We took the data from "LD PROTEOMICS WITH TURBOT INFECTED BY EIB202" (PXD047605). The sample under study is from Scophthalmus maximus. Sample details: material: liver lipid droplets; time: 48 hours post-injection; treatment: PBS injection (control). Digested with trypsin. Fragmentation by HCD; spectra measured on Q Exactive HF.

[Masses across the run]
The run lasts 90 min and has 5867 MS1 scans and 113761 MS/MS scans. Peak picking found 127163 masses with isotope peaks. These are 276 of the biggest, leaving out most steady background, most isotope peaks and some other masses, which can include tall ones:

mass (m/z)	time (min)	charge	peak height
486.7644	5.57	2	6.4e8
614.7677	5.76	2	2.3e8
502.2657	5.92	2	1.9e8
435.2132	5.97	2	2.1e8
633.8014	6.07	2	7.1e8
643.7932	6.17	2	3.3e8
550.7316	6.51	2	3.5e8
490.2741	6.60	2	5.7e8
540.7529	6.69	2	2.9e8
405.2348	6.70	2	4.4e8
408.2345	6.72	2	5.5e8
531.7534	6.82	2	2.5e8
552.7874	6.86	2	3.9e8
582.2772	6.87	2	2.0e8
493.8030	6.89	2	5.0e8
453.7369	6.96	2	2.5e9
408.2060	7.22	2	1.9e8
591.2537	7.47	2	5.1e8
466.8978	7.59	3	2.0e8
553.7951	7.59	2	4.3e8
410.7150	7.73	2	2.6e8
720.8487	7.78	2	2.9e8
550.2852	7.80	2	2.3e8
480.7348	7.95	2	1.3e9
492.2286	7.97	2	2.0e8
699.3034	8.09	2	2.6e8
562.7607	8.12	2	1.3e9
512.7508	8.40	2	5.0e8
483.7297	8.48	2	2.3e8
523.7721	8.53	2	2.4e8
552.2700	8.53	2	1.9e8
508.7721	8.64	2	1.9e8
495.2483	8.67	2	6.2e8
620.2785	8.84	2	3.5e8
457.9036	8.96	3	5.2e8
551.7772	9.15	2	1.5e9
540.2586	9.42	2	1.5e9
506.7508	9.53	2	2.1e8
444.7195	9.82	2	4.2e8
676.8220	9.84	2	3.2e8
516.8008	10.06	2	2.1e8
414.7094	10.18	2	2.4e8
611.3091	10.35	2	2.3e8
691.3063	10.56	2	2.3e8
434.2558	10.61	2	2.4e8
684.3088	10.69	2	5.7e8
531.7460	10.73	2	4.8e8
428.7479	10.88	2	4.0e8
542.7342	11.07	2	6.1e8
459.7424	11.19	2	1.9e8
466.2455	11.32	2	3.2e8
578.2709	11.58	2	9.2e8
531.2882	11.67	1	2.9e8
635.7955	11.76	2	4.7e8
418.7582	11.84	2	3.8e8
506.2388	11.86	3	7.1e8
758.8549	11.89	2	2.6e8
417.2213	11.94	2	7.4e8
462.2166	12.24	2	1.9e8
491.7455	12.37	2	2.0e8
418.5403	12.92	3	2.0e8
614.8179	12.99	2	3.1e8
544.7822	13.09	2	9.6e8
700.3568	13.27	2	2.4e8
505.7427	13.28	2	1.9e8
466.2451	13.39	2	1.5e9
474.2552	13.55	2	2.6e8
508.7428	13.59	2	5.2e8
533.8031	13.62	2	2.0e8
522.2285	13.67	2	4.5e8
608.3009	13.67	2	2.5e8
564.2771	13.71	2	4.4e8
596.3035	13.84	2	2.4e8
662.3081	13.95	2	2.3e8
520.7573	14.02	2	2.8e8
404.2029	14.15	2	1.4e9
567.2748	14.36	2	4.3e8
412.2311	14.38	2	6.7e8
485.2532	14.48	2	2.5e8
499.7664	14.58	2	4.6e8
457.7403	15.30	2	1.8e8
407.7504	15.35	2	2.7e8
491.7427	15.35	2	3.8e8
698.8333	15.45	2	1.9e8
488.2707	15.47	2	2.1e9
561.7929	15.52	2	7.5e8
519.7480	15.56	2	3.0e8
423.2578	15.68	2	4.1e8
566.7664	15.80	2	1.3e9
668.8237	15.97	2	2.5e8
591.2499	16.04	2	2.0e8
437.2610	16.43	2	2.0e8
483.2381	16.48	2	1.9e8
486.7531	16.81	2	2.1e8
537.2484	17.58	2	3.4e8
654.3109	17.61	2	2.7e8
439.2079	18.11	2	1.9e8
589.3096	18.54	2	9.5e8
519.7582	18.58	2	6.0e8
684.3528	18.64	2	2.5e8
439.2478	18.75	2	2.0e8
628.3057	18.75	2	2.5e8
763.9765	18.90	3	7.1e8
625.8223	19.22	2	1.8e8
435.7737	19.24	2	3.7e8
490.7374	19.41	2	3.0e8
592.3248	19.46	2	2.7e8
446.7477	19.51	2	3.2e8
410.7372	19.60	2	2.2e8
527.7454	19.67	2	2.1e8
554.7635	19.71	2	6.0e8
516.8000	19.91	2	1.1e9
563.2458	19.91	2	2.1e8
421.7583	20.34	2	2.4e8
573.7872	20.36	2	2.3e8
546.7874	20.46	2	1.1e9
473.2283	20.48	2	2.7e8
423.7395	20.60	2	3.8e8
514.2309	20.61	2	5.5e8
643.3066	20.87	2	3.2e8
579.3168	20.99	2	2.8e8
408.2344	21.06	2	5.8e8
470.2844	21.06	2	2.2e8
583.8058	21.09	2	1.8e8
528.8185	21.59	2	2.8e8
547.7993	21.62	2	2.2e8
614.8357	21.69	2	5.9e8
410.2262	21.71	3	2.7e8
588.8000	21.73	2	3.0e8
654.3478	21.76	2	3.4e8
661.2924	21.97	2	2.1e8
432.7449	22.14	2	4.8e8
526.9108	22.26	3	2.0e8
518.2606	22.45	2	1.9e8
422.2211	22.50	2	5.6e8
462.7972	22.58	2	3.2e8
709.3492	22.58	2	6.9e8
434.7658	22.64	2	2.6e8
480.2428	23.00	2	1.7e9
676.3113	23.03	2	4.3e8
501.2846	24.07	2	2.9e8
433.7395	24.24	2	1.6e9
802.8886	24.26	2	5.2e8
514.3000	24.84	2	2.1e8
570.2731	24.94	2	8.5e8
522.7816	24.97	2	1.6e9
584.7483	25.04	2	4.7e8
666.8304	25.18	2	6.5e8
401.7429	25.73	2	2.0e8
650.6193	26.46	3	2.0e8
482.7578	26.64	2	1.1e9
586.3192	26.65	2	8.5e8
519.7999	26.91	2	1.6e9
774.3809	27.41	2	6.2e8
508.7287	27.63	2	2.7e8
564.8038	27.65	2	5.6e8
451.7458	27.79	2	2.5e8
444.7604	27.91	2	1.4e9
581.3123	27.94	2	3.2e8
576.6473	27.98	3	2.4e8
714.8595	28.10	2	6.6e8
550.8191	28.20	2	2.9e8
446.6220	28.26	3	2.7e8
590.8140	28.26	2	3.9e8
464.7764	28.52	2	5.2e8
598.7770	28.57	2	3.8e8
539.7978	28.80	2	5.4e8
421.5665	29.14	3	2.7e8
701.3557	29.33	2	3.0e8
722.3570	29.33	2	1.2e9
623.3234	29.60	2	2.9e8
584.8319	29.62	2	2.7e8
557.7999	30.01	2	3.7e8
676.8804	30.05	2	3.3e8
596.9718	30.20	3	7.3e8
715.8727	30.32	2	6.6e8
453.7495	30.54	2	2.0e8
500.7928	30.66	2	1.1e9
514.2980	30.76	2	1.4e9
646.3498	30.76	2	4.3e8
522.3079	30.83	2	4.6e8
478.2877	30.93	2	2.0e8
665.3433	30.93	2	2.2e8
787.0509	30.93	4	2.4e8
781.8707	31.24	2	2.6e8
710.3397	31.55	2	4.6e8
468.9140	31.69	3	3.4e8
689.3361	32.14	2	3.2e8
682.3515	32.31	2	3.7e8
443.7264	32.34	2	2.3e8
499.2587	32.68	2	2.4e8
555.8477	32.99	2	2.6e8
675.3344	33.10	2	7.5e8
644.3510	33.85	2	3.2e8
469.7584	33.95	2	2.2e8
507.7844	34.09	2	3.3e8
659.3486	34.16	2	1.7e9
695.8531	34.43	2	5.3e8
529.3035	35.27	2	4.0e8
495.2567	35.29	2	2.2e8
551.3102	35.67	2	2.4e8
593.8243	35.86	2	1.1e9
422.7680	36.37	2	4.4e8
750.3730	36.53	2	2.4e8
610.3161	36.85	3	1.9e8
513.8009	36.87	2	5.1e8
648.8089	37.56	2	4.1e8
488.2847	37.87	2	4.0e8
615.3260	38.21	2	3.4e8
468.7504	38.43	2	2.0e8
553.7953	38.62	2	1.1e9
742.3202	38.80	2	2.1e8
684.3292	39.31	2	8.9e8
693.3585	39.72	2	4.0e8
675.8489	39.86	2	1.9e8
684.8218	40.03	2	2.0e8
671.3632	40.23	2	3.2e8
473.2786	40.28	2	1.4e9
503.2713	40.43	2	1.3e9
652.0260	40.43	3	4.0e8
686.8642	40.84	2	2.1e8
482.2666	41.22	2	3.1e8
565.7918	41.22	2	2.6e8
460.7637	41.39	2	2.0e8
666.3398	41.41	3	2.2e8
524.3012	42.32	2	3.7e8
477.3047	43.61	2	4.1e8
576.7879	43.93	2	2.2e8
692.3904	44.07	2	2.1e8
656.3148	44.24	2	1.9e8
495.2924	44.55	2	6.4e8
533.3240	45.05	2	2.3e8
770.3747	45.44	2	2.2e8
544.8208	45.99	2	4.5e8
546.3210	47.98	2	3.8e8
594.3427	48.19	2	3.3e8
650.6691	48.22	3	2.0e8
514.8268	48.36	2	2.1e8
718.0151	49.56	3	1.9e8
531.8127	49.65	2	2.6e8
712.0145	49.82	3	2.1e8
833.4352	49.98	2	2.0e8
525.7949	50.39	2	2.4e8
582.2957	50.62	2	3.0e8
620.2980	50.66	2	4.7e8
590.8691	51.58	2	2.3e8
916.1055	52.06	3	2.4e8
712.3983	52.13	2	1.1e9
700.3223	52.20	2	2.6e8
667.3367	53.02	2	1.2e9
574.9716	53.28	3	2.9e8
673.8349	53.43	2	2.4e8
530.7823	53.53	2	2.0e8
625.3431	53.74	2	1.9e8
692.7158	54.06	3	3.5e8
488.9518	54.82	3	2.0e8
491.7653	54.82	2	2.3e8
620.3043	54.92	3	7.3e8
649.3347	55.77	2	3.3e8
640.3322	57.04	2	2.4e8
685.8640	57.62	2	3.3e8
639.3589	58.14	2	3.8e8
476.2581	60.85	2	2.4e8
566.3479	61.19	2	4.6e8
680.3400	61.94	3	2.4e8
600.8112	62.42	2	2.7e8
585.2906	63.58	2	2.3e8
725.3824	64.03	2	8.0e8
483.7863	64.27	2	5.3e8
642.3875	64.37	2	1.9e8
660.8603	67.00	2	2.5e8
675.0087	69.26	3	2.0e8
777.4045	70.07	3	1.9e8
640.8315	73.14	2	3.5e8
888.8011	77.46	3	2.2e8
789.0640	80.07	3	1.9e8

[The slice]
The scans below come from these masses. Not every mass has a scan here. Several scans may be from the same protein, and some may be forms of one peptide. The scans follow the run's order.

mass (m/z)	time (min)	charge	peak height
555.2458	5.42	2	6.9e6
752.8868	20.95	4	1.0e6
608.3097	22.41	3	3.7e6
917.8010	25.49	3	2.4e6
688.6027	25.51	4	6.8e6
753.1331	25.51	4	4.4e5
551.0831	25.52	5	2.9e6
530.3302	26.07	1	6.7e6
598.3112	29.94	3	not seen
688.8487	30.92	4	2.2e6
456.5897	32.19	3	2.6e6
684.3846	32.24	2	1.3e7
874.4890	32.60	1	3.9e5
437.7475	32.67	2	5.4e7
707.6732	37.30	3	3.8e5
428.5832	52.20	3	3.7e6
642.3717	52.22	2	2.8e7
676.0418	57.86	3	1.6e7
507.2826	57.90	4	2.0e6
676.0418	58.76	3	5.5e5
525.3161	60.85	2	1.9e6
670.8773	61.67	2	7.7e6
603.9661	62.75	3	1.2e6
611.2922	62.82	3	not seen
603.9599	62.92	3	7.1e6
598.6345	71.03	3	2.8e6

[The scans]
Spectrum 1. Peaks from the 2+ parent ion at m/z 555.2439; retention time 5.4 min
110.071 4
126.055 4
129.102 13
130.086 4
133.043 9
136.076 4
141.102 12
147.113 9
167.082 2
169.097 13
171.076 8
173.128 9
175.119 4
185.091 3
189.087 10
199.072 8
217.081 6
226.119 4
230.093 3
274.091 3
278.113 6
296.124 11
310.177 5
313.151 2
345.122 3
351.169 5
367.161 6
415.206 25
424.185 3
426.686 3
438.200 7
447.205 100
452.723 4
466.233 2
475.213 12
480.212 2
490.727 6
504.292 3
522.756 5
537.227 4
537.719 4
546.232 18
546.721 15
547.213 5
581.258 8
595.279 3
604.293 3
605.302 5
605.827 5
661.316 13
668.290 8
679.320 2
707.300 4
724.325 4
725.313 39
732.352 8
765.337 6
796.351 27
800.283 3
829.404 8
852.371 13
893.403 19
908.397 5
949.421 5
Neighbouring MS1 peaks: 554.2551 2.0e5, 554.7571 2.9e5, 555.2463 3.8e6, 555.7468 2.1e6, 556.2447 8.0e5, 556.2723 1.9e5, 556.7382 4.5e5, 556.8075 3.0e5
Proposed sequence: ESPAGSTEGM(+15.99)K
Probability: 99%
Runners-up: none
Fragment matches:
129.102: y1-18
130.086: y1-17
141.102: int(PA-28)
147.113: y1
167.082: int(SP-18)
169.097: int(PA)
185.091: int(SP)
189.087: a2
199.072: b2-18
217.081: b2
226.119: int(PAG)
296.124: b3-18
313.151: int(SPAG)
351.169: y3
367.161: b4-18
415.206: y9-64^2
424.185: b5-18
438.200: y9-18^2
447.205: y9^2
480.212: y4
546.232: precursor-18^2
581.258: y5
604.293: y6-64
661.316: y7-64
668.290: y6
707.300: y7-18
725.313: y7
732.352: y8-64
796.351: y8
829.404: y9-64
893.403: y9

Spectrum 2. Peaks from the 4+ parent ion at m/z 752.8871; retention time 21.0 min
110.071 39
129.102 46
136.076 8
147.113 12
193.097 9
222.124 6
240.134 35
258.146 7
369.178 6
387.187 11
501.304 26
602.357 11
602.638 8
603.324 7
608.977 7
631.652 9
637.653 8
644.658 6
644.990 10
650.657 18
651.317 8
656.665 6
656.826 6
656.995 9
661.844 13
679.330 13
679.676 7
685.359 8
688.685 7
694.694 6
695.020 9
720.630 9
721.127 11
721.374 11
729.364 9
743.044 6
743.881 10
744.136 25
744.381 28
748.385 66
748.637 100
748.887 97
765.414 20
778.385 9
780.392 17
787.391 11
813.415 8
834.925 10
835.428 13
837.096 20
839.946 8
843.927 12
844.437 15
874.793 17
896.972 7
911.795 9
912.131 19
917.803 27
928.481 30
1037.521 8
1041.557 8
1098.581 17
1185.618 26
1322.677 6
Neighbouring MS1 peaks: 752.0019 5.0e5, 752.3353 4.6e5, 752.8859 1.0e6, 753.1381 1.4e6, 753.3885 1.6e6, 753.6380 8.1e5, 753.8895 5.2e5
Proposed sequence: EKELAVHQSGHNSGVIHSGIYYTPGSLK
Probability: 99%
Runners-up: none
Fragment matches:
110.071: immonium H
129.102: y1-18
136.076: immonium Y
147.113: y1
240.134: b2-18
258.146: b2
369.178: b3-18
387.187: b3
501.304: y5
602.357: y6
637.653: b18^3
656.665: b19^3
656.826: b12-18^2
656.995: b19^3 iso1
661.844: y12^2
720.630: y27^4
748.385: precursor-18^4
748.637: precursor-17^4
748.887: precursor-17^4 iso1
765.414: y7
778.385: b15-18^2
780.392: y22^3
787.391: b15^2
813.415: y23^3
834.925: b16-18^2
835.428: b16-17^2
837.096: y24^3
839.946: y16^2
843.927: b16^2
874.793: y25^3
896.972: y17^2
917.803: y26^3
928.481: y8
1037.521: y20^2
1041.557: y9
1098.581: y10
1185.618: y11
1322.677: y12

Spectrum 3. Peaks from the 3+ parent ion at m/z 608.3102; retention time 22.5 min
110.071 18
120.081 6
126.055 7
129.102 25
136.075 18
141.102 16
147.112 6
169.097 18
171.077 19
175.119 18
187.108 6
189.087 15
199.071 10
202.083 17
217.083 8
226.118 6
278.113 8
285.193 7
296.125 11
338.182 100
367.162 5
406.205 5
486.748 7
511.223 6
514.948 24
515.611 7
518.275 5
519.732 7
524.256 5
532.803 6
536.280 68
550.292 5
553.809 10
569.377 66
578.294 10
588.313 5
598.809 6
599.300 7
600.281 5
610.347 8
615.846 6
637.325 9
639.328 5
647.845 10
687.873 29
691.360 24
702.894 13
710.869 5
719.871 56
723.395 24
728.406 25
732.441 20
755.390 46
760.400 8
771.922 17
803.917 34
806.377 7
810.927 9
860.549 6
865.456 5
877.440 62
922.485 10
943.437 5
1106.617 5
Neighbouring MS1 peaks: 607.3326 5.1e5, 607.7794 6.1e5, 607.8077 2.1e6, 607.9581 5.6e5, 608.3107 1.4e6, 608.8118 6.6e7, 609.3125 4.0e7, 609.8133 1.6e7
Proposed sequence: ESPAGSTEGM(+15.99)KYPIAIR
Probability: 90%
Runners-up: none
Fragment matches:
136.075: immonium Y
175.119: y1
189.087: a2
199.071: b2-18
217.083: b2
226.118: int(PAG)
285.193: y5^2
296.125: b3-18
367.162: b4-18
532.803: y9^2
536.280: y15^3
569.377: y5
588.313: y10-18^2
615.846: y11-64^2
639.328: y11-17^2
647.845: y11^2
687.873: y13-64^2
691.360: y12^2
710.869: y13-18^2
719.871: y13^2
723.395: y14-64^2
732.441: y6
755.390: y14^2
771.922: y15-64^2
803.917: y15^2

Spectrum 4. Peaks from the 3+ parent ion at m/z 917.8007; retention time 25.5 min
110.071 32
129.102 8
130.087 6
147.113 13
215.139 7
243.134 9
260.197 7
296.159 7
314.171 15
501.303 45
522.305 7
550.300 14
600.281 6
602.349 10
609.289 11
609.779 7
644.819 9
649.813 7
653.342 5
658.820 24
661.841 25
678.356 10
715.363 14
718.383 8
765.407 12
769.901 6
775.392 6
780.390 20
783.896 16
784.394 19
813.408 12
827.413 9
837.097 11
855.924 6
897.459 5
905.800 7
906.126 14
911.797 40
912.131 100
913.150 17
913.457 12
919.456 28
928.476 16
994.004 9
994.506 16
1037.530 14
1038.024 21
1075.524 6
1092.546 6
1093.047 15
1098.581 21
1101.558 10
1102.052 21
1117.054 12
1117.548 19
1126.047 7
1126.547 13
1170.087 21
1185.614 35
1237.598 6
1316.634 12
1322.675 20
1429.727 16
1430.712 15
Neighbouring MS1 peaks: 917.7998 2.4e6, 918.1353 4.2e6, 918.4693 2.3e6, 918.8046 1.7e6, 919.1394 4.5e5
Relative to scan 2, the neutral mass is about 257.14 Da lighter. The peaks in common include that scan's y7, y8, y10, y11, y12, y12^2, y20^2 and y23^3. Moved by the same mass, divided by the ion's charge: that scan's b15^2 to 658.820 (b13^2 here), b16^2 to 715.363 (b14^2 here).
Proposed sequence: ELAVHQSGHNSGVIHSGIYYTPGSLK
Probability: 99%
Runners-up: none
Fragment matches:
110.071: immonium H
129.102: y1-18
130.087: y1-17
147.113: y1
215.139: a2
243.134: b2
260.197: y2
296.159: b3-18
314.171: b3
501.303: y5
522.305: a5
550.300: b5
600.281: b12-18^2
602.349: y6
609.289: b12^2
649.813: b13-18^2
658.820: b13^2
661.841: y12^2
678.356: b6
715.363: b14^2
718.383: y13^2
765.407: y7
783.896: b15^2
784.394: b15^2 iso1
813.408: y23^3
827.413: b16^2
855.924: b17^2
911.797: precursor-18^3
912.131: precursor-17^3
928.476: y8
994.004: b19^2
994.506: b19^2 iso1
1037.530: y20^2
1038.024: y20^2 iso1
1075.524: b20^2
1092.546: y21-18^2
1093.047: y21-17^2
1098.581: y10
1101.558: y21^2
1102.052: y21^2 iso1
1117.054: b21-18^2
1117.548: b21-17^2
1126.047: b21^2
1126.547: b21^2 iso1
1170.087: y22^2
1185.614: y11
1237.598: b24-18^2
1316.634: b13
1322.675: y12
1429.727: b14

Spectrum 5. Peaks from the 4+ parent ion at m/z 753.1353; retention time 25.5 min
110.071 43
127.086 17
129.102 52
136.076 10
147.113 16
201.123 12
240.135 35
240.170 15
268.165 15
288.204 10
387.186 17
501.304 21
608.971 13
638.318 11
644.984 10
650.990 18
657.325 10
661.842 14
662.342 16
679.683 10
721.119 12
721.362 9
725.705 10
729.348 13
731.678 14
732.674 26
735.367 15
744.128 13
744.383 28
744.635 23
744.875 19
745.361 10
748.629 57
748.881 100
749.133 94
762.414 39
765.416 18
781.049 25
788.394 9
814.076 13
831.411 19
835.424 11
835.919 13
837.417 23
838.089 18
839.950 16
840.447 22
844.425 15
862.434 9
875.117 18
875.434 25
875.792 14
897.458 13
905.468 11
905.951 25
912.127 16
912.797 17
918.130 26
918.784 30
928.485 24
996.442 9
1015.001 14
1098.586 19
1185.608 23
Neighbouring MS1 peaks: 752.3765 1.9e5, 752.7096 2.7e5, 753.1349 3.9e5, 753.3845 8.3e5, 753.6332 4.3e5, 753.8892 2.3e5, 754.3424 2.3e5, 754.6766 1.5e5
Against scan 2, the neutral mass is about 0.99 Da heavier. Recurring here: that scan's y1, y5, y7, y8, y10, y11, y12^2 and y16^2. Moved by the same mass, divided by the ion's charge: scan 2's b16^2 to 844.425, y17^2 to 897.458, y24^3 to 837.417, y25^3 to 875.117, y26^3 to 918.130.
Proposed sequence: EKELAVHQSGHN(+0.98)SGVIHSGIYYTPGSLK
Probability: 75%
Runners-up: EKELAVHQSGHNSGVIHSGIYYTPGSLK as its M+1 isotope, 10%; none of these, 15%
Fragment matches for the first candidate:
110.071: immonium H
129.102: y1-18
136.076: immonium Y
147.113: y1
201.123: int(SL)
240.135: b2-18
387.186: b3
501.304: y5
608.971: b17^3
661.842: y12^2
662.342: y12^2 iso1
729.348: b14-18^2
748.629: precursor-18^4
748.881: precursor-17^4
749.133: precursor-17^4 iso1
765.416: y7
835.424: b16-18^2
835.919: b16-17^2
837.417: y24^3
839.950: y16^2
840.447: y16^2 iso1
844.425: b16^2
875.117: y25^3
897.458: y17^2
918.130: y26^3
928.485: y8
1098.586: y10
1185.608: y11

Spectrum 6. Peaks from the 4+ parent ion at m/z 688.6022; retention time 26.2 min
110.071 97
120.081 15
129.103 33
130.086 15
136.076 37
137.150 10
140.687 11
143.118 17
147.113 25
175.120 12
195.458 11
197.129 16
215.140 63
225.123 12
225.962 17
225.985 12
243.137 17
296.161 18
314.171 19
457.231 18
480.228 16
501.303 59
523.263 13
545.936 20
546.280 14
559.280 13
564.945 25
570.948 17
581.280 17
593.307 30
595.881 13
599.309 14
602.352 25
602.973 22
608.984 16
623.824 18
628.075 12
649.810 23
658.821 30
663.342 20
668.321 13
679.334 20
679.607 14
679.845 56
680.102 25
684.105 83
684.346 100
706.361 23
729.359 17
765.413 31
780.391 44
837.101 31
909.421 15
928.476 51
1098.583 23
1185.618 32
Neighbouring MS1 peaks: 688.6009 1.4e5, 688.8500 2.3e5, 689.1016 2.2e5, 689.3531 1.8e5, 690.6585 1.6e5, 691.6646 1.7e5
The same neutral mass as scan 4, in a different charge state. Shared peaks include scan 4's b13^2, y1, y5, y6, y7, y8, y10 and y11.
Proposed sequence: ELAVHQSGHNSGVIHSGIYYTPGSLK
Probability: 90%
Runners-up: none
Fragment matches:
110.071: immonium H
129.103: y1-18
130.086: y1-17
136.076: immonium Y
147.113: y1
215.140: a2
225.123: b2-18
243.137: b2
296.161: b3-18
314.171: b3
501.303: y5
570.948: b17^3
593.307: y11^2
602.352: y6
649.810: b13-18^2
658.821: b13^2
684.105: precursor-18^4
684.346: precursor-17^4
706.361: b14-18^2
765.413: y7
780.391: y22^3
837.101: y24^3
928.476: y8
1098.583: y10
1185.618: y11

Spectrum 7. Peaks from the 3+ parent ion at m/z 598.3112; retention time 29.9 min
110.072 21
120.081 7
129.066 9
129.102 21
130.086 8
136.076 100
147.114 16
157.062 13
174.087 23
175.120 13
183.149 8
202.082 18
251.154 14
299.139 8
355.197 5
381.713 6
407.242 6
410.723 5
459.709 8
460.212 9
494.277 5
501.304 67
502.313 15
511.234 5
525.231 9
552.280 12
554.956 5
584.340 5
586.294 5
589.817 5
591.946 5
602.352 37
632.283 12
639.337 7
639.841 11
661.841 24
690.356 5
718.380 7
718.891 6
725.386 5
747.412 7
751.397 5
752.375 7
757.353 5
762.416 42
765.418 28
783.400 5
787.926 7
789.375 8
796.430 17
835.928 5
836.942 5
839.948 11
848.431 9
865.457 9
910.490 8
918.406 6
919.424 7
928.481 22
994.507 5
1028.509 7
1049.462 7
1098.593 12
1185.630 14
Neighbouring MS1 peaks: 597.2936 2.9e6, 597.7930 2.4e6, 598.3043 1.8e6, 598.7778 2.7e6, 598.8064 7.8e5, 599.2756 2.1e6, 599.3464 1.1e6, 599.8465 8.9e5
Against scan 6, the neutral mass is about 958.47 Da lighter. Recurring here: that scan's y1, y5, y6, y7, y8, y10 and y11.
Proposed sequence: NSGVIHSGIYYTPGSLK
Probability: 99%
Runners-up: none
Fragment matches:
110.072: immonium H
129.102: y1-18
130.086: y1-17
136.076: immonium Y
147.114: y1
174.087: a2
202.082: b2
251.154: y5^2
355.197: int(PGSL)
407.242: int(GVIH)
501.304: y5
584.340: y6-18
602.352: y6
661.841: y12^2
718.380: y13^2
747.412: y7-18
752.375: b8
765.418: y7
787.926: y15-17^2
796.430: y15^2
839.948: y16^2
848.431: b9-17
865.457: b9
928.481: y8
1028.509: b10
1098.593: y10
1185.630: y11

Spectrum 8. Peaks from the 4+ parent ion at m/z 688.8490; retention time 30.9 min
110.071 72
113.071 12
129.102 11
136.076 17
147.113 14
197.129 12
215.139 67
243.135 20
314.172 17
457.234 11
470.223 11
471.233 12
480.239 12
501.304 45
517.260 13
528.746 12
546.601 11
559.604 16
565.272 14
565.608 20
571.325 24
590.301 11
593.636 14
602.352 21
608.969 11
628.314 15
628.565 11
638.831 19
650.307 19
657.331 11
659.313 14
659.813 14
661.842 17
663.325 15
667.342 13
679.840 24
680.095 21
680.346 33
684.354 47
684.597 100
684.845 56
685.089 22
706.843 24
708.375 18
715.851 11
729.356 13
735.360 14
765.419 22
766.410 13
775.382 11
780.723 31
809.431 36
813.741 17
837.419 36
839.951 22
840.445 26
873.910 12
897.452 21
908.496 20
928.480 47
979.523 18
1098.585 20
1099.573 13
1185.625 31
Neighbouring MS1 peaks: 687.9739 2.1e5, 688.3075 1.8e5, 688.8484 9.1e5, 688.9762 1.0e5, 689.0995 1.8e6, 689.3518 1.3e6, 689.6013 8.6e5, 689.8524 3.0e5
Relative to scan 4, this peptide measures about 0.99 Da heavier. Recurring here: that scan's y1, y5, y6, y7, y8, y10, y11 and y12^2. Moved by the same mass, divided by the ion's charge: scan 4's b13^2 to 659.313, b14^2 to 715.851, y23^3 to 813.741.
Proposed sequence: ELAVHQSGHN(+0.98)SGVIHSGIYYTPGSLK
Probability: 90%
Runners-up: none
Fragment matches:
110.071: immonium H
129.102: y1-18
136.076: immonium Y
147.113: y1
215.139: a2
243.135: b2
314.172: b3
471.233: b9-18^2
480.239: b9^2
501.304: y5
528.746: b10-18^2
602.352: y6
608.969: b18^3
628.314: y24^4
628.565: y24^4 iso1
650.307: b13-18^2
659.313: b13^2
659.813: b13^2 iso1
661.842: y12^2
663.325: b19^3
684.354: precursor-18^4
684.597: precursor-17^4
684.845: precursor-17^4 iso1
685.089: precursor-17^4 iso2
706.843: b14-18^2
715.851: b14^2
765.419: y7
775.382: b15-18^2
780.723: y22^3
813.741: y23^3
837.419: y24^3
839.951: y16^2
840.445: y16^2 iso1
897.452: y17^2
928.480: y8
1098.585: y10
1185.625: y11

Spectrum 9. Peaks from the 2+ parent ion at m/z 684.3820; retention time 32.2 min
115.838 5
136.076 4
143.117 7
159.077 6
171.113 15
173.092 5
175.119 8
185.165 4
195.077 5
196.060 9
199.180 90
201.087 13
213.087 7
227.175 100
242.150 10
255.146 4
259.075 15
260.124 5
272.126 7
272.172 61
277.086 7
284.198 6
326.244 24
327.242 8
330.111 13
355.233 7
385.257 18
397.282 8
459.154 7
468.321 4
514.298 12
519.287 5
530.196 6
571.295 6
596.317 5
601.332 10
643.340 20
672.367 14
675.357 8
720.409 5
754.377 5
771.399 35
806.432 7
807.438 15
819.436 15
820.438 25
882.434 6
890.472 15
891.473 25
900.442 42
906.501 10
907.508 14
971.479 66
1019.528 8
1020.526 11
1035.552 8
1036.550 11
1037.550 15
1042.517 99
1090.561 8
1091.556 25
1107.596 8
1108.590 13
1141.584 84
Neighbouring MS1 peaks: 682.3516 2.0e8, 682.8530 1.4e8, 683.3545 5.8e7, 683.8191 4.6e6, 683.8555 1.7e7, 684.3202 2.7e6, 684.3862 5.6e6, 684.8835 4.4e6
Proposed sequence: LIVAAEQEEIPR
Probability: 99%
Runners-up: none
Fragment matches:
143.117: int(VA-28)
171.113: int(VA)
173.092: int(AE-28)
175.119: y1
199.180: a2
201.087: int(AE)
227.175: b2
242.150: int(VAA)
255.146: y2-17
272.126: int(AAE)
272.172: y2
284.198: int(IVA)
326.244: b3
355.233: int(IVAA)
385.257: y3
397.282: b4
468.321: b5
514.298: y4
571.295: y10^2
643.340: y5
754.377: y6-17
771.399: y6
882.434: y7-18
900.442: y7
971.479: y8
1042.517: y9
1141.584: y10

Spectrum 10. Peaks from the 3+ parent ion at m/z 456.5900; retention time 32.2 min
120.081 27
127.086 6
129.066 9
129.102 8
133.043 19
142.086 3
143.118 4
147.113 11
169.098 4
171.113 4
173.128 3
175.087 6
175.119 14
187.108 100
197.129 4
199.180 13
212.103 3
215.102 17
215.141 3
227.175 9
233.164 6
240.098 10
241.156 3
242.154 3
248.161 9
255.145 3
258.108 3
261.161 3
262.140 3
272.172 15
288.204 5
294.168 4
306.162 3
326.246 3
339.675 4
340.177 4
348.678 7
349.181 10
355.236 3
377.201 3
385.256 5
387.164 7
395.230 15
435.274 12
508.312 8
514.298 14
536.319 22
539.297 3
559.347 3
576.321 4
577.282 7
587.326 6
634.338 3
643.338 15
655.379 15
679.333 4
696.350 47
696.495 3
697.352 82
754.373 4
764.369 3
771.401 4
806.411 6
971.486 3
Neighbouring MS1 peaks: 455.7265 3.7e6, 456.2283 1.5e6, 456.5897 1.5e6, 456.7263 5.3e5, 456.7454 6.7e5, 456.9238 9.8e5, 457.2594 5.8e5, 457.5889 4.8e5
The same neutral mass as scan 9, at another charge and at about the same time. The peaks in common include scan 9's b3, y1, y2, y3, y4, y5, y6 and y8.
Proposed sequence: LIVAAEQEEIPR
Probability: 99%
Runners-up: none
Fragment matches:
175.119: y1
199.180: a2
227.175: b2
255.145: y2-17
272.172: y2
326.246: b3
377.201: y6-18^2
385.256: y3
514.298: y4
643.338: y5
754.373: y6-17
771.401: y6
971.486: y8

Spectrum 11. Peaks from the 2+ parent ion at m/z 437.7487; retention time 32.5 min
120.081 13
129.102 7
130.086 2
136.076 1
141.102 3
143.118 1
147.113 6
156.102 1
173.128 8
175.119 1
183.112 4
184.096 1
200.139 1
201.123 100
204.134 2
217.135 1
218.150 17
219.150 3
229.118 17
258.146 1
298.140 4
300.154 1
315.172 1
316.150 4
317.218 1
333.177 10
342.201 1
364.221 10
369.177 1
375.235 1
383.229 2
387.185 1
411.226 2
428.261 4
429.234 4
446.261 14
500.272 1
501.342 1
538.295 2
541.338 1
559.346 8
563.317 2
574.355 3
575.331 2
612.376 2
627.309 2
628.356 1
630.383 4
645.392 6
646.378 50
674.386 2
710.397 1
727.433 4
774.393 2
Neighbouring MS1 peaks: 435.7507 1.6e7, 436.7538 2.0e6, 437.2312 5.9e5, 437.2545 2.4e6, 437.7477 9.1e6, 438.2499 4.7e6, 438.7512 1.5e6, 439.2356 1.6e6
Proposed sequence: DLSIIDAK
Probability: 99%
Runners-up: none
Fragment matches:
129.102: y1-18
130.086: y1-17
147.113: y1
200.139: y2-18
201.123: a2
218.150: y2
229.118: b2
298.140: b3-18
300.154: int(IDA)
316.150: b3
333.177: y3
342.201: int(IID)
411.226: b4-18
429.234: b4
446.261: y4
541.338: y5-18
559.346: y5
646.378: y6

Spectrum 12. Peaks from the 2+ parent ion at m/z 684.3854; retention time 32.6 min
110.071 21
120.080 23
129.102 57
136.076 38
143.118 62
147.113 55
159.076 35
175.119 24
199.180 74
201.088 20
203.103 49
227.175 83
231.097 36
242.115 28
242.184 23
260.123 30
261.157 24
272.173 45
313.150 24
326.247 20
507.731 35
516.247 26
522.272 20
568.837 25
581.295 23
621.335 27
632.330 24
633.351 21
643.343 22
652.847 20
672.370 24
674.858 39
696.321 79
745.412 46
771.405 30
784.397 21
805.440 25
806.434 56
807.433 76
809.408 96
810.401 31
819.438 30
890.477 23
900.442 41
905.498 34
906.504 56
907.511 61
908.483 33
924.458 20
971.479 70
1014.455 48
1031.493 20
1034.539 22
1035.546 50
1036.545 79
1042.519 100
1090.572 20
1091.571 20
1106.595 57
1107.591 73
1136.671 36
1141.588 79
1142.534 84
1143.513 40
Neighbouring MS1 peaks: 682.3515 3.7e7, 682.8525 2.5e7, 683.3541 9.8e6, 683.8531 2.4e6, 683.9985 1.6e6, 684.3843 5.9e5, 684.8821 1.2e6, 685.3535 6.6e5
The same precursor as scan 9 and at about the same time. Recurring here: that scan's y1, y2, y5, y6, y7, y8, y9 and y10.
Proposed sequence: LIVAAEQEEIPR
Probability: 90%
Runners-up: none
Fragment matches:
175.119: y1
199.180: a2
227.175: b2
272.173: y2
326.247: b3
643.343: y5
771.405: y6
900.442: y7
971.479: y8
1042.519: y9
1141.588: y10

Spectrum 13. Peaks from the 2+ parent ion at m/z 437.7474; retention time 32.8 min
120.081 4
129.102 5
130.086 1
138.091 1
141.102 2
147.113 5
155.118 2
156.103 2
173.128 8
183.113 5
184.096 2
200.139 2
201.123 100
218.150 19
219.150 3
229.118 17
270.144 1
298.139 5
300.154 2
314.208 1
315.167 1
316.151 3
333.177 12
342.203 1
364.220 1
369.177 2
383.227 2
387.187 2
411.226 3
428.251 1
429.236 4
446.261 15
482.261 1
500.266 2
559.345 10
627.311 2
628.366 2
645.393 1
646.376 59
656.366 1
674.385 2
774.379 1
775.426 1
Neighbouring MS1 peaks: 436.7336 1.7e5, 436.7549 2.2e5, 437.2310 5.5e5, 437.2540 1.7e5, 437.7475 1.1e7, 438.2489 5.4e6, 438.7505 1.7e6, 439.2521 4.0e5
Same precursor as scan 11 and at about the same time. Recurring here: scan 11's b3, b4, y1, y2, y3, y4, y5 and y6.
Proposed sequence: DLSIIDAK
Probability: 99%
Runners-up: none
Fragment matches:
129.102: y1-18
130.086: y1-17
147.113: y1
200.139: y2-18
201.123: a2
218.150: y2
229.118: b2
298.139: b3-18
300.154: int(IDA)
314.208: int(LSI)
315.167: y3-18
316.151: b3
333.177: y3
342.203: int(IID)
411.226: b4-18
428.251: y4-18
429.236: b4
446.261: y4
559.345: y5
628.366: y6-18
646.376: y6

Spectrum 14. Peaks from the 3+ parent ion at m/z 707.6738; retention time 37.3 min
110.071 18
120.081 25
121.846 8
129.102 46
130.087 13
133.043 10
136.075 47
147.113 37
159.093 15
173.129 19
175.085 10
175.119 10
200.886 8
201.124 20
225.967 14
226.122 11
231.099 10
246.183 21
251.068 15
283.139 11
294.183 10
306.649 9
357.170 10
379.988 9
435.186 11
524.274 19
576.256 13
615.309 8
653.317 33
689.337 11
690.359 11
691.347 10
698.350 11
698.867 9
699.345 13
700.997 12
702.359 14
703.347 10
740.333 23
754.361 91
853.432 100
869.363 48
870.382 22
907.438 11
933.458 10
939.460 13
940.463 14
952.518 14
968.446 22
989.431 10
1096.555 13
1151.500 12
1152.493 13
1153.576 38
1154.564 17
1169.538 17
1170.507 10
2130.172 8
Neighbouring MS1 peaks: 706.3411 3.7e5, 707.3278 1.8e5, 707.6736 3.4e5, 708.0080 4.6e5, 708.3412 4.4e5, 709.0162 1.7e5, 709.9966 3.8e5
Proposed sequence: YGKDFEEVGGSVVTEYDVK
Probability: 99%
Runners-up: none
Fragment matches:
120.081: immonium F
129.102: y1-18
130.087: y1-17
136.075: immonium Y
147.113: y1
173.129: int(VT-28)
201.124: int(VT)
231.099: int(TE)
246.183: y2
435.186: b7^2
524.274: y4
576.256: b11-18^2
653.317: y5
691.347: y13^2
740.333: b6
754.361: y6
853.432: y7
869.363: b7
968.446: b8
1096.555: y10
1151.500: b11-18
1152.493: b11-17
1153.576: y11

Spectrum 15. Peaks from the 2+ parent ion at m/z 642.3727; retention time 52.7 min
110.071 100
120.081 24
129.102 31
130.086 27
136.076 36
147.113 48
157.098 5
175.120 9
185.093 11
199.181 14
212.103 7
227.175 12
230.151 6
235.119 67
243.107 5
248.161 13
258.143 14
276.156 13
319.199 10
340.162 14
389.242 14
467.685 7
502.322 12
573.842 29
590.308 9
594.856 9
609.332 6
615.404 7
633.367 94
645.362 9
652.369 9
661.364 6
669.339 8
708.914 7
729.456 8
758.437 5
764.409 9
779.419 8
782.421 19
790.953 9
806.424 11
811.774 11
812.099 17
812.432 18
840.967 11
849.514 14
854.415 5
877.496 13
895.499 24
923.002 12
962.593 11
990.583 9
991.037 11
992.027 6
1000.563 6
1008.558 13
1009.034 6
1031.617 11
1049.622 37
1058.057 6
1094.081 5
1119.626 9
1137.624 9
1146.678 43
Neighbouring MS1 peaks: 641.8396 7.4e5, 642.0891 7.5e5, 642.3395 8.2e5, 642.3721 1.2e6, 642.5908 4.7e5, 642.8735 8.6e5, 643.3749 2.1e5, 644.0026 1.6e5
Proposed sequence: HPSLSFILLEK
Probability: 99%
Runners-up: none
Fragment matches:
110.071: immonium H
120.081: immonium F
129.102: y1-18
130.086: y1-17
147.113: y1
157.098: int(PS-28)
185.093: int(PS)
199.181: int(IL-28)
227.175: int(IL)
235.119: b2
258.143: y2-18
276.156: y2
389.242: y3
502.322: y4
573.842: y10^2
615.404: y5
633.367: precursor-18^2
645.362: int(PSLSFI)
669.339: b6
764.409: b7-18
782.421: b7
849.514: y7
877.496: b8-18
895.499: b8
962.593: y8
990.583: b9-18
1031.617: y9-18
1049.622: y9
1119.626: b10-18
1137.624: b10
1146.678: y10

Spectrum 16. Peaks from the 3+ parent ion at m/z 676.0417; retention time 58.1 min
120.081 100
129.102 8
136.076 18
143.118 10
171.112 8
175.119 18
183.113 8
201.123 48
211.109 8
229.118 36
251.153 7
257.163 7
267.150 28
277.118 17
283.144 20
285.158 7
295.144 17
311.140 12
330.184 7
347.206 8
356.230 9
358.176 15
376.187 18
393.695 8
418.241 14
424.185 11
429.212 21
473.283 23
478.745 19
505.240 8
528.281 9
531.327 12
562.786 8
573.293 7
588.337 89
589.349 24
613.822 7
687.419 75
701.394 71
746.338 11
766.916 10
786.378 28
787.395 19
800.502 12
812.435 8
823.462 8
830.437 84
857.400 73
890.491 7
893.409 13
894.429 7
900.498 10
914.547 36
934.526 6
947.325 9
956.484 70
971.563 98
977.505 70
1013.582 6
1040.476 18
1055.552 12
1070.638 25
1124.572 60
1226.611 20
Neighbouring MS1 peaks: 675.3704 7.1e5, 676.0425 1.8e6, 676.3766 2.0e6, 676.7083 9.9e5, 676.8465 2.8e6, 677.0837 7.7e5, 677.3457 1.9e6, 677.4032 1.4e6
Proposed sequence: LHSAYDVAVVGGGIVGLATAR
Probability: 99%
Runners-up: none
Fragment matches:
136.076: immonium Y
143.118: int(VA-28)
171.112: int(VA)
175.119: y1
251.153: b2
257.163: y5-18^2
285.158: int(GGGI)
347.206: y3
393.695: b7^2
418.241: y4
429.212: b8^2
478.745: b9^2
528.281: b10^2
531.327: y5
588.337: y6
613.822: b13^2
687.419: y7
786.378: b7
800.502: y8
857.400: b8
914.547: y10
956.484: b9
971.563: y11
1055.552: b10
1070.638: y12
1226.611: b13

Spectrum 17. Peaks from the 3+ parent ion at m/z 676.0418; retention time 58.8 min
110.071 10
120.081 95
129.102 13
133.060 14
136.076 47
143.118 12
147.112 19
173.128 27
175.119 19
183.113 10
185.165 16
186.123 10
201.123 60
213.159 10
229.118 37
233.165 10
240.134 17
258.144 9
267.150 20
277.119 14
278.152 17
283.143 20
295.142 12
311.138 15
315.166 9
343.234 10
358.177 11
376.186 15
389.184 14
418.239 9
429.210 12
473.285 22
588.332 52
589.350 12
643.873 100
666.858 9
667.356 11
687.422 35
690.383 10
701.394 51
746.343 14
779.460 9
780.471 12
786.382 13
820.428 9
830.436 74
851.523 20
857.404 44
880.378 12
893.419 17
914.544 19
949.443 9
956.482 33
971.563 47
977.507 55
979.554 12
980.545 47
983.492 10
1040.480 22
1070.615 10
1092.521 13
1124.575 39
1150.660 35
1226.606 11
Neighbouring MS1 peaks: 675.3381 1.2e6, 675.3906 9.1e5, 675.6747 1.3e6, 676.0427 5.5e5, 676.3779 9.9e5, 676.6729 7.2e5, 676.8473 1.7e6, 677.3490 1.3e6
Same precursor as scan 16. The peaks in common include that scan's b9, b13, y1, y4, y7, y10, y11 and y12.
Proposed sequence: LHSAYDVAVVGGGIVGLATAR
Probability: 90%
Runners-up: none
Fragment matches:
110.071: immonium H
136.076: immonium Y
175.119: y1
418.239: y4
429.210: b8^2
687.422: y7
786.382: b7
857.404: b8
914.544: y10
956.482: b9
971.563: y11
1070.615: y12
1226.606: b13

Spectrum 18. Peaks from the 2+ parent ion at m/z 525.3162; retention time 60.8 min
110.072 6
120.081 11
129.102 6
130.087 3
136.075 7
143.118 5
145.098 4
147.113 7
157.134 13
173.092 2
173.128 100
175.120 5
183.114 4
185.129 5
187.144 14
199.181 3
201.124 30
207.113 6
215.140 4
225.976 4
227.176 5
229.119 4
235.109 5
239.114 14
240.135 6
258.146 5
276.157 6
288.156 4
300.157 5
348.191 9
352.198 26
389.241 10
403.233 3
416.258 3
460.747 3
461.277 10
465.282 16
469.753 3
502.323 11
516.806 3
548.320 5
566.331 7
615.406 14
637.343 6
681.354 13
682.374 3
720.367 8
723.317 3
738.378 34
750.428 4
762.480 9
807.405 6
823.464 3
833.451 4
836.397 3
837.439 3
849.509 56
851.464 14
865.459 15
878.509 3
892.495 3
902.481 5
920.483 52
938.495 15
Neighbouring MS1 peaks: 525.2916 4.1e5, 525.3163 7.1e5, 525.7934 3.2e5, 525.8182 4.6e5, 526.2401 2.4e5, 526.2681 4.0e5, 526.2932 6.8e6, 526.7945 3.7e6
Against scan 15, this peptide measures about 234.11 Da lighter. The peaks in common include that scan's y1, y2, y3, y4, y5 and y7.
Proposed sequence: SLSFILLEK
Probability: 99%
Runners-up: none
Fragment matches:
120.081: immonium F
129.102: y1-18
130.087: y1-17
147.113: y1
173.128: a2
183.114: b2-18
199.181: int(IL-28)
201.124: b2
207.113: int(SF-28)
227.176: int(IL)
235.109: int(SF)
258.146: y2-18
276.157: y2
288.156: b3
348.191: int(LSF)
389.241: y3
416.258: y7-18^2
461.277: int(LSFI)
502.323: y4
516.806: precursor-17^2
615.406: y5
762.480: y6
849.509: y7

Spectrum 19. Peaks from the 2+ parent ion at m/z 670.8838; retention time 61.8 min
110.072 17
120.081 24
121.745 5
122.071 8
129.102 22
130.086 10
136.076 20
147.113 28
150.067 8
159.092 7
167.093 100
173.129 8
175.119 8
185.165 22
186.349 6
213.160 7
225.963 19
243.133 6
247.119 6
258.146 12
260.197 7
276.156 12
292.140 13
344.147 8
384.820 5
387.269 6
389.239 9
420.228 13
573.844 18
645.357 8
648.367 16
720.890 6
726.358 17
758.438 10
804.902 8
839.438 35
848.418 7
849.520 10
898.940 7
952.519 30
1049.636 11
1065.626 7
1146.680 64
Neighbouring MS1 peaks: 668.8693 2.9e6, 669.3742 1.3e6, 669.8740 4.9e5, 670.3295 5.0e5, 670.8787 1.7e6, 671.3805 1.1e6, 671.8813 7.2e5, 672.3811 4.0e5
Relative to scan 15, this peptide measures about 57.02 Da heavier. Shared peaks include scan 15's y1, y2, y3, y7, y9, y10 and y10^2. Moved by the same mass: scan 15's b2 to 292.140, b6 to 726.358, b7 to 839.438, b8 to 952.519.
Proposed sequence: H(+57.02)PSLSFILLEK
Probability: 60%
Runners-up: (+57.02)-HPSLSFILLEK, 30%
Fragment matches for the first candidate:
110.072: immonium H
120.081: immonium F
129.102: y1-18
130.086: y1-17
147.113: y1
167.093: a1
243.133: int(LE)
258.146: y2-18
276.156: y2
292.140: b2
389.239: y3
420.228: b7^2
573.844: y10^2
726.358: b6
839.438: b7
849.520: y7
952.519: b8
1049.636: y9
1065.626: b9
1146.680: y10

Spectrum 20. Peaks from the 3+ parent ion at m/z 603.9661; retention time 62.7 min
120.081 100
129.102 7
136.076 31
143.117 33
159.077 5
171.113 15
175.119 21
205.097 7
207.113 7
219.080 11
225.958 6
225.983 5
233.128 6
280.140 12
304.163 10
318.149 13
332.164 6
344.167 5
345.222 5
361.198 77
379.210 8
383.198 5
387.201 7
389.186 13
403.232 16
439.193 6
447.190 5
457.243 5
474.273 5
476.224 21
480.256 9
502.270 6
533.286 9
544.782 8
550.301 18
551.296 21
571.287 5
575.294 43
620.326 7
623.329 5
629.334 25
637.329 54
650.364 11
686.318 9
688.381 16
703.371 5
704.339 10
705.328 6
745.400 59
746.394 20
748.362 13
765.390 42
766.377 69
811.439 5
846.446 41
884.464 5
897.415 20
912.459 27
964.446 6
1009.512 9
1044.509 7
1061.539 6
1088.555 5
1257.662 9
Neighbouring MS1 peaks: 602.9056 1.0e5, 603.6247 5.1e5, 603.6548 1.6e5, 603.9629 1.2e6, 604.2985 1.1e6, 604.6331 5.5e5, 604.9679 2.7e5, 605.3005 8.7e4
Proposed sequence: GIM(+15.99)ALDSPYTGIVDWR
Probability: 99%
Runners-up: none
Fragment matches:
136.076: immonium Y
143.117: a2
159.077: int(TG)
171.113: b2
175.119: y1
219.080: int(M(+15.99)A)
318.149: b3
332.164: int(IM(+15.99)A)
361.198: y2
389.186: b4
447.190: int(M(+15.99)ALD)
474.273: a5
476.224: y3
502.270: b5
544.782: y9-18^2
575.294: y4
686.318: b7-18
688.381: y5
745.400: y6
846.446: y7
964.446: b9
1009.512: y8
1088.555: y9-18

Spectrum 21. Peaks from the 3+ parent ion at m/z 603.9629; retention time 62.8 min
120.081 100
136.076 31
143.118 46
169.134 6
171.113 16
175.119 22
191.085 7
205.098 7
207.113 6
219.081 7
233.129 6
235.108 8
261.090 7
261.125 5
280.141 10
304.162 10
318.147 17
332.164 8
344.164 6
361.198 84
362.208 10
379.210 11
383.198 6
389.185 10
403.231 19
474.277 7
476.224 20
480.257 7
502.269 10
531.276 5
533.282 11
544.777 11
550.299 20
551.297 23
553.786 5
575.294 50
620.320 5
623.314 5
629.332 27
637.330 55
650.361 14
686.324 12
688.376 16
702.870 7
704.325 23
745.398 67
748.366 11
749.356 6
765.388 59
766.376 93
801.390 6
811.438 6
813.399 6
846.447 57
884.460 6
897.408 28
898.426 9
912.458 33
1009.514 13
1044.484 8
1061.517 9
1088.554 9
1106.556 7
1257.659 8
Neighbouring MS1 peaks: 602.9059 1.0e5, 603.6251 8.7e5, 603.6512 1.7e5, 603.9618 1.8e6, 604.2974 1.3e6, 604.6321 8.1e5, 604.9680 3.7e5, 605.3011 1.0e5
Same precursor as scan 20 and at about the same time. The peaks in common include scan 20's y1, y2, y3, y4, y5, y6, y7 and y8.
Proposed sequence: GIM(+15.99)ALDSPYTGIVDWR
Probability: 90%
Runners-up: none
Fragment matches:
136.076: immonium Y
143.118: a2
171.113: b2
175.119: y1
191.085: int(M(+15.99)A-28)
219.081: int(M(+15.99)A)
261.125: int(IM(+15.99))
318.147: b3
332.164: int(IM(+15.99)A)
361.198: y2
389.185: b4
474.277: a5
476.224: y3
502.269: b5
544.777: y9-18^2
553.786: y9^2
575.294: y4
686.324: b7-18
688.376: y5
704.325: b7
745.398: y6
801.390: b8
846.447: y7
1009.514: y8
1088.554: y9-18
1106.556: y9

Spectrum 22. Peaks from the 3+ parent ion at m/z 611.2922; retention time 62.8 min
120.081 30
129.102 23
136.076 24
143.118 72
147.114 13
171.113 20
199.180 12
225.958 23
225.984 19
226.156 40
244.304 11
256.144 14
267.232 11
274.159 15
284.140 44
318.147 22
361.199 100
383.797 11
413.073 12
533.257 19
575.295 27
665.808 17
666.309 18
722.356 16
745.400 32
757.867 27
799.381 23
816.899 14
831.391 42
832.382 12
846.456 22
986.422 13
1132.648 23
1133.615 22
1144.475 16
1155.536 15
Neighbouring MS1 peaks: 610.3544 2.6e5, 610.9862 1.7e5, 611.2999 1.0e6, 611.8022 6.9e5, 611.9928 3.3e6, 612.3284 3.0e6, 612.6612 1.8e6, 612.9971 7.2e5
Against scan 20, this peptide measures about 21.98 Da heavier. Shared peaks include that scan's b2, b3, y2, y4, y6 and y7. Shifted by that mass: scan 20's b9 to 986.422.
Proposed sequence: GIM(+15.99)ALDSPYTGIVDWR with a sodium ion in place of a proton (+21.982 Da) (unlocalised)
Probability: 90%
Runners-up: none
Fragment matches:
136.076: immonium Y
143.118: a2
171.113: b2
318.147: b3
361.199: y2
575.295: y4
665.808: y11^2
666.309: y11^2 iso1
722.356: y12^2
745.400: y6
757.867: y13^2
799.381: y14-64^2
831.391: y14^2
846.456: y7
986.422: b9
1144.475: b11

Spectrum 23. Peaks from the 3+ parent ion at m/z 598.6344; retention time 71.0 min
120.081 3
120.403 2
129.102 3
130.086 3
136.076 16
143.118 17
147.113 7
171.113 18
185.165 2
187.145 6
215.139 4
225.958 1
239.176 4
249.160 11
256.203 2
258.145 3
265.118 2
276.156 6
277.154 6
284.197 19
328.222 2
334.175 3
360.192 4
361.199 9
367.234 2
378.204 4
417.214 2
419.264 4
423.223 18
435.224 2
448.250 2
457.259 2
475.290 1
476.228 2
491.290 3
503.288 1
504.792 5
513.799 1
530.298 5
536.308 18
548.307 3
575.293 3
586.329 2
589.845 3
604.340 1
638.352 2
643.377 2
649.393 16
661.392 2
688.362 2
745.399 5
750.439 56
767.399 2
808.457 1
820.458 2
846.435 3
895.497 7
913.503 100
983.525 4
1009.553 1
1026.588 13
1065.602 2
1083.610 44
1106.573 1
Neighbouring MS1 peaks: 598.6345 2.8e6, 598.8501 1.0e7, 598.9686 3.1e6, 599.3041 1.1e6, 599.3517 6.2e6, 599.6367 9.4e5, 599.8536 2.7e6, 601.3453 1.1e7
Compared with scan 21, this peptide measures about 15.99 Da lighter. Shared peaks include scan 21's b2, y2, y3, y4 and y6.
Proposed sequence: GIMALDSPYTGIVDWR
Probability: 90%
Runners-up: none
Fragment matches:
136.076: immonium Y
143.118: a2
171.113: b2
361.199: y2
476.228: y3
575.293: y4
745.399: y6
Probable co-eluting peptide: LGIYTILFEK (2+, m/z 598.85): y1 147.113, y2 276.156, b3 284.197, y3 423.223, y4 536.308, b5 548.307, y5 649.393, b6 661.392, y6 750.439, y7 913.503, y8 1026.588, y9 1083.610

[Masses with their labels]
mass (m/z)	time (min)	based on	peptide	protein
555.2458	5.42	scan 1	ESPAGSTEGM(+15.99)K	L-2-hydroxyglutarate dehydrogenase, mitochondrial (A0A2U9CIR9)
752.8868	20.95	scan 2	EKELAVHQSGHNSGVIHSGIYYTPGSLK	L-2-hydroxyglutarate dehydrogenase, mitochondrial (A0A2U9CIR9)
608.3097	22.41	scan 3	ESPAGSTEGM(+15.99)KYPIAIR	L-2-hydroxyglutarate dehydrogenase, mitochondrial (A0A2U9CIR9)
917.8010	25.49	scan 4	ELAVHQSGHNSGVIHSGIYYTPGSLK	L-2-hydroxyglutarate dehydrogenase, mitochondrial (A0A2U9CIR9)
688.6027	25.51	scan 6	ELAVHQSGHNSGVIHSGIYYTPGSLK	L-2-hydroxyglutarate dehydrogenase, mitochondrial (A0A2U9CIR9)
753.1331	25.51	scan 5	EKELAVHQSGHN(+0.98)SGVIHSGIYYTPGSLK (uncertain)	L-2-hydroxyglutarate dehydrogenase, mitochondrial (A0A2U9CIR9)
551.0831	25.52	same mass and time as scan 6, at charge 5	ELAVHQSGHNSGVIHSGIYYTPGSLK	L-2-hydroxyglutarate dehydrogenase, mitochondrial (A0A2U9CIR9)
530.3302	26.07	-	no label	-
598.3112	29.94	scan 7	NSGVIHSGIYYTPGSLK	L-2-hydroxyglutarate dehydrogenase, mitochondrial (A0A2U9CIR9)
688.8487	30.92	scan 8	ELAVHQSGHN(+0.98)SGVIHSGIYYTPGSLK	L-2-hydroxyglutarate dehydrogenase, mitochondrial (A0A2U9CIR9)
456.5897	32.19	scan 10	LIVAAEQEEIPR	L-2-hydroxyglutarate dehydrogenase, mitochondrial (A0A2U9CIR9)
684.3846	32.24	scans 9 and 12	LIVAAEQEEIPR	L-2-hydroxyglutarate dehydrogenase, mitochondrial (A0A2U9CIR9)
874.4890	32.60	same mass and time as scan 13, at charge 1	DLSIIDAK	L-2-hydroxyglutarate dehydrogenase, mitochondrial (A0A2U9CIR9)
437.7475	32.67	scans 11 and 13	DLSIIDAK	L-2-hydroxyglutarate dehydrogenase, mitochondrial (A0A2U9CIR9)
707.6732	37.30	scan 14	YGKDFEEVGGSVVTEYDVK	L-2-hydroxyglutarate dehydrogenase, mitochondrial (A0A2U9CIR9)
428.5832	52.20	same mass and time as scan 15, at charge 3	HPSLSFILLEK	L-2-hydroxyglutarate dehydrogenase, mitochondrial (A0A2U9CIR9)
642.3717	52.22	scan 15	HPSLSFILLEK	L-2-hydroxyglutarate dehydrogenase, mitochondrial (A0A2U9CIR9)
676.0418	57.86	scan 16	LHSAYDVAVVGGGIVGLATAR	L-2-hydroxyglutarate dehydrogenase, mitochondrial (A0A2U9CIR9)
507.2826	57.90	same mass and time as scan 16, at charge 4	LHSAYDVAVVGGGIVGLATAR	L-2-hydroxyglutarate dehydrogenase, mitochondrial (A0A2U9CIR9)
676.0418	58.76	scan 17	LHSAYDVAVVGGGIVGLATAR	L-2-hydroxyglutarate dehydrogenase, mitochondrial (A0A2U9CIR9)
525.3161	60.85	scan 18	SLSFILLEK	L-2-hydroxyglutarate dehydrogenase, mitochondrial (A0A2U9CIR9)
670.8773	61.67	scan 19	H(+57.02)PSLSFILLEK (site uncertain)	L-2-hydroxyglutarate dehydrogenase, mitochondrial (A0A2U9CIR9)
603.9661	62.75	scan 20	GIM(+15.99)ALDSPYTGIVDWR	L-2-hydroxyglutarate dehydrogenase, mitochondrial (A0A2U9CIR9)
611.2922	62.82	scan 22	GIM(+15.99)ALDSPYTGIVDWR + a sodium ion in place of a proton (+21.982 Da) (site open)	L-2-hydroxyglutarate dehydrogenase, mitochondrial (A0A2U9CIR9)
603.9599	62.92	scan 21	GIM(+15.99)ALDSPYTGIVDWR	L-2-hydroxyglutarate dehydrogenase, mitochondrial (A0A2U9CIR9)
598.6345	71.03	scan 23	GIMALDSPYTGIVDWR	L-2-hydroxyglutarate dehydrogenase, mitochondrial (A0A2U9CIR9)

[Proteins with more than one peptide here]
- Scans 1, 2, 3, 4, 5, 6, 7, 8, 9, 10, 11, 12, 13, 14, 15, 16, 17, 18, 19, 20, 21, 22 and 23: 12 peptides of L-2-hydroxyglutarate dehydrogenase, mitochondrial (SMAX5B_008959, A0A2U9CIR9). These scans cover residues 29-49, 55-93, 225-236, 251-258, 269-284, 290-308 and 315-331 of its 551 residues.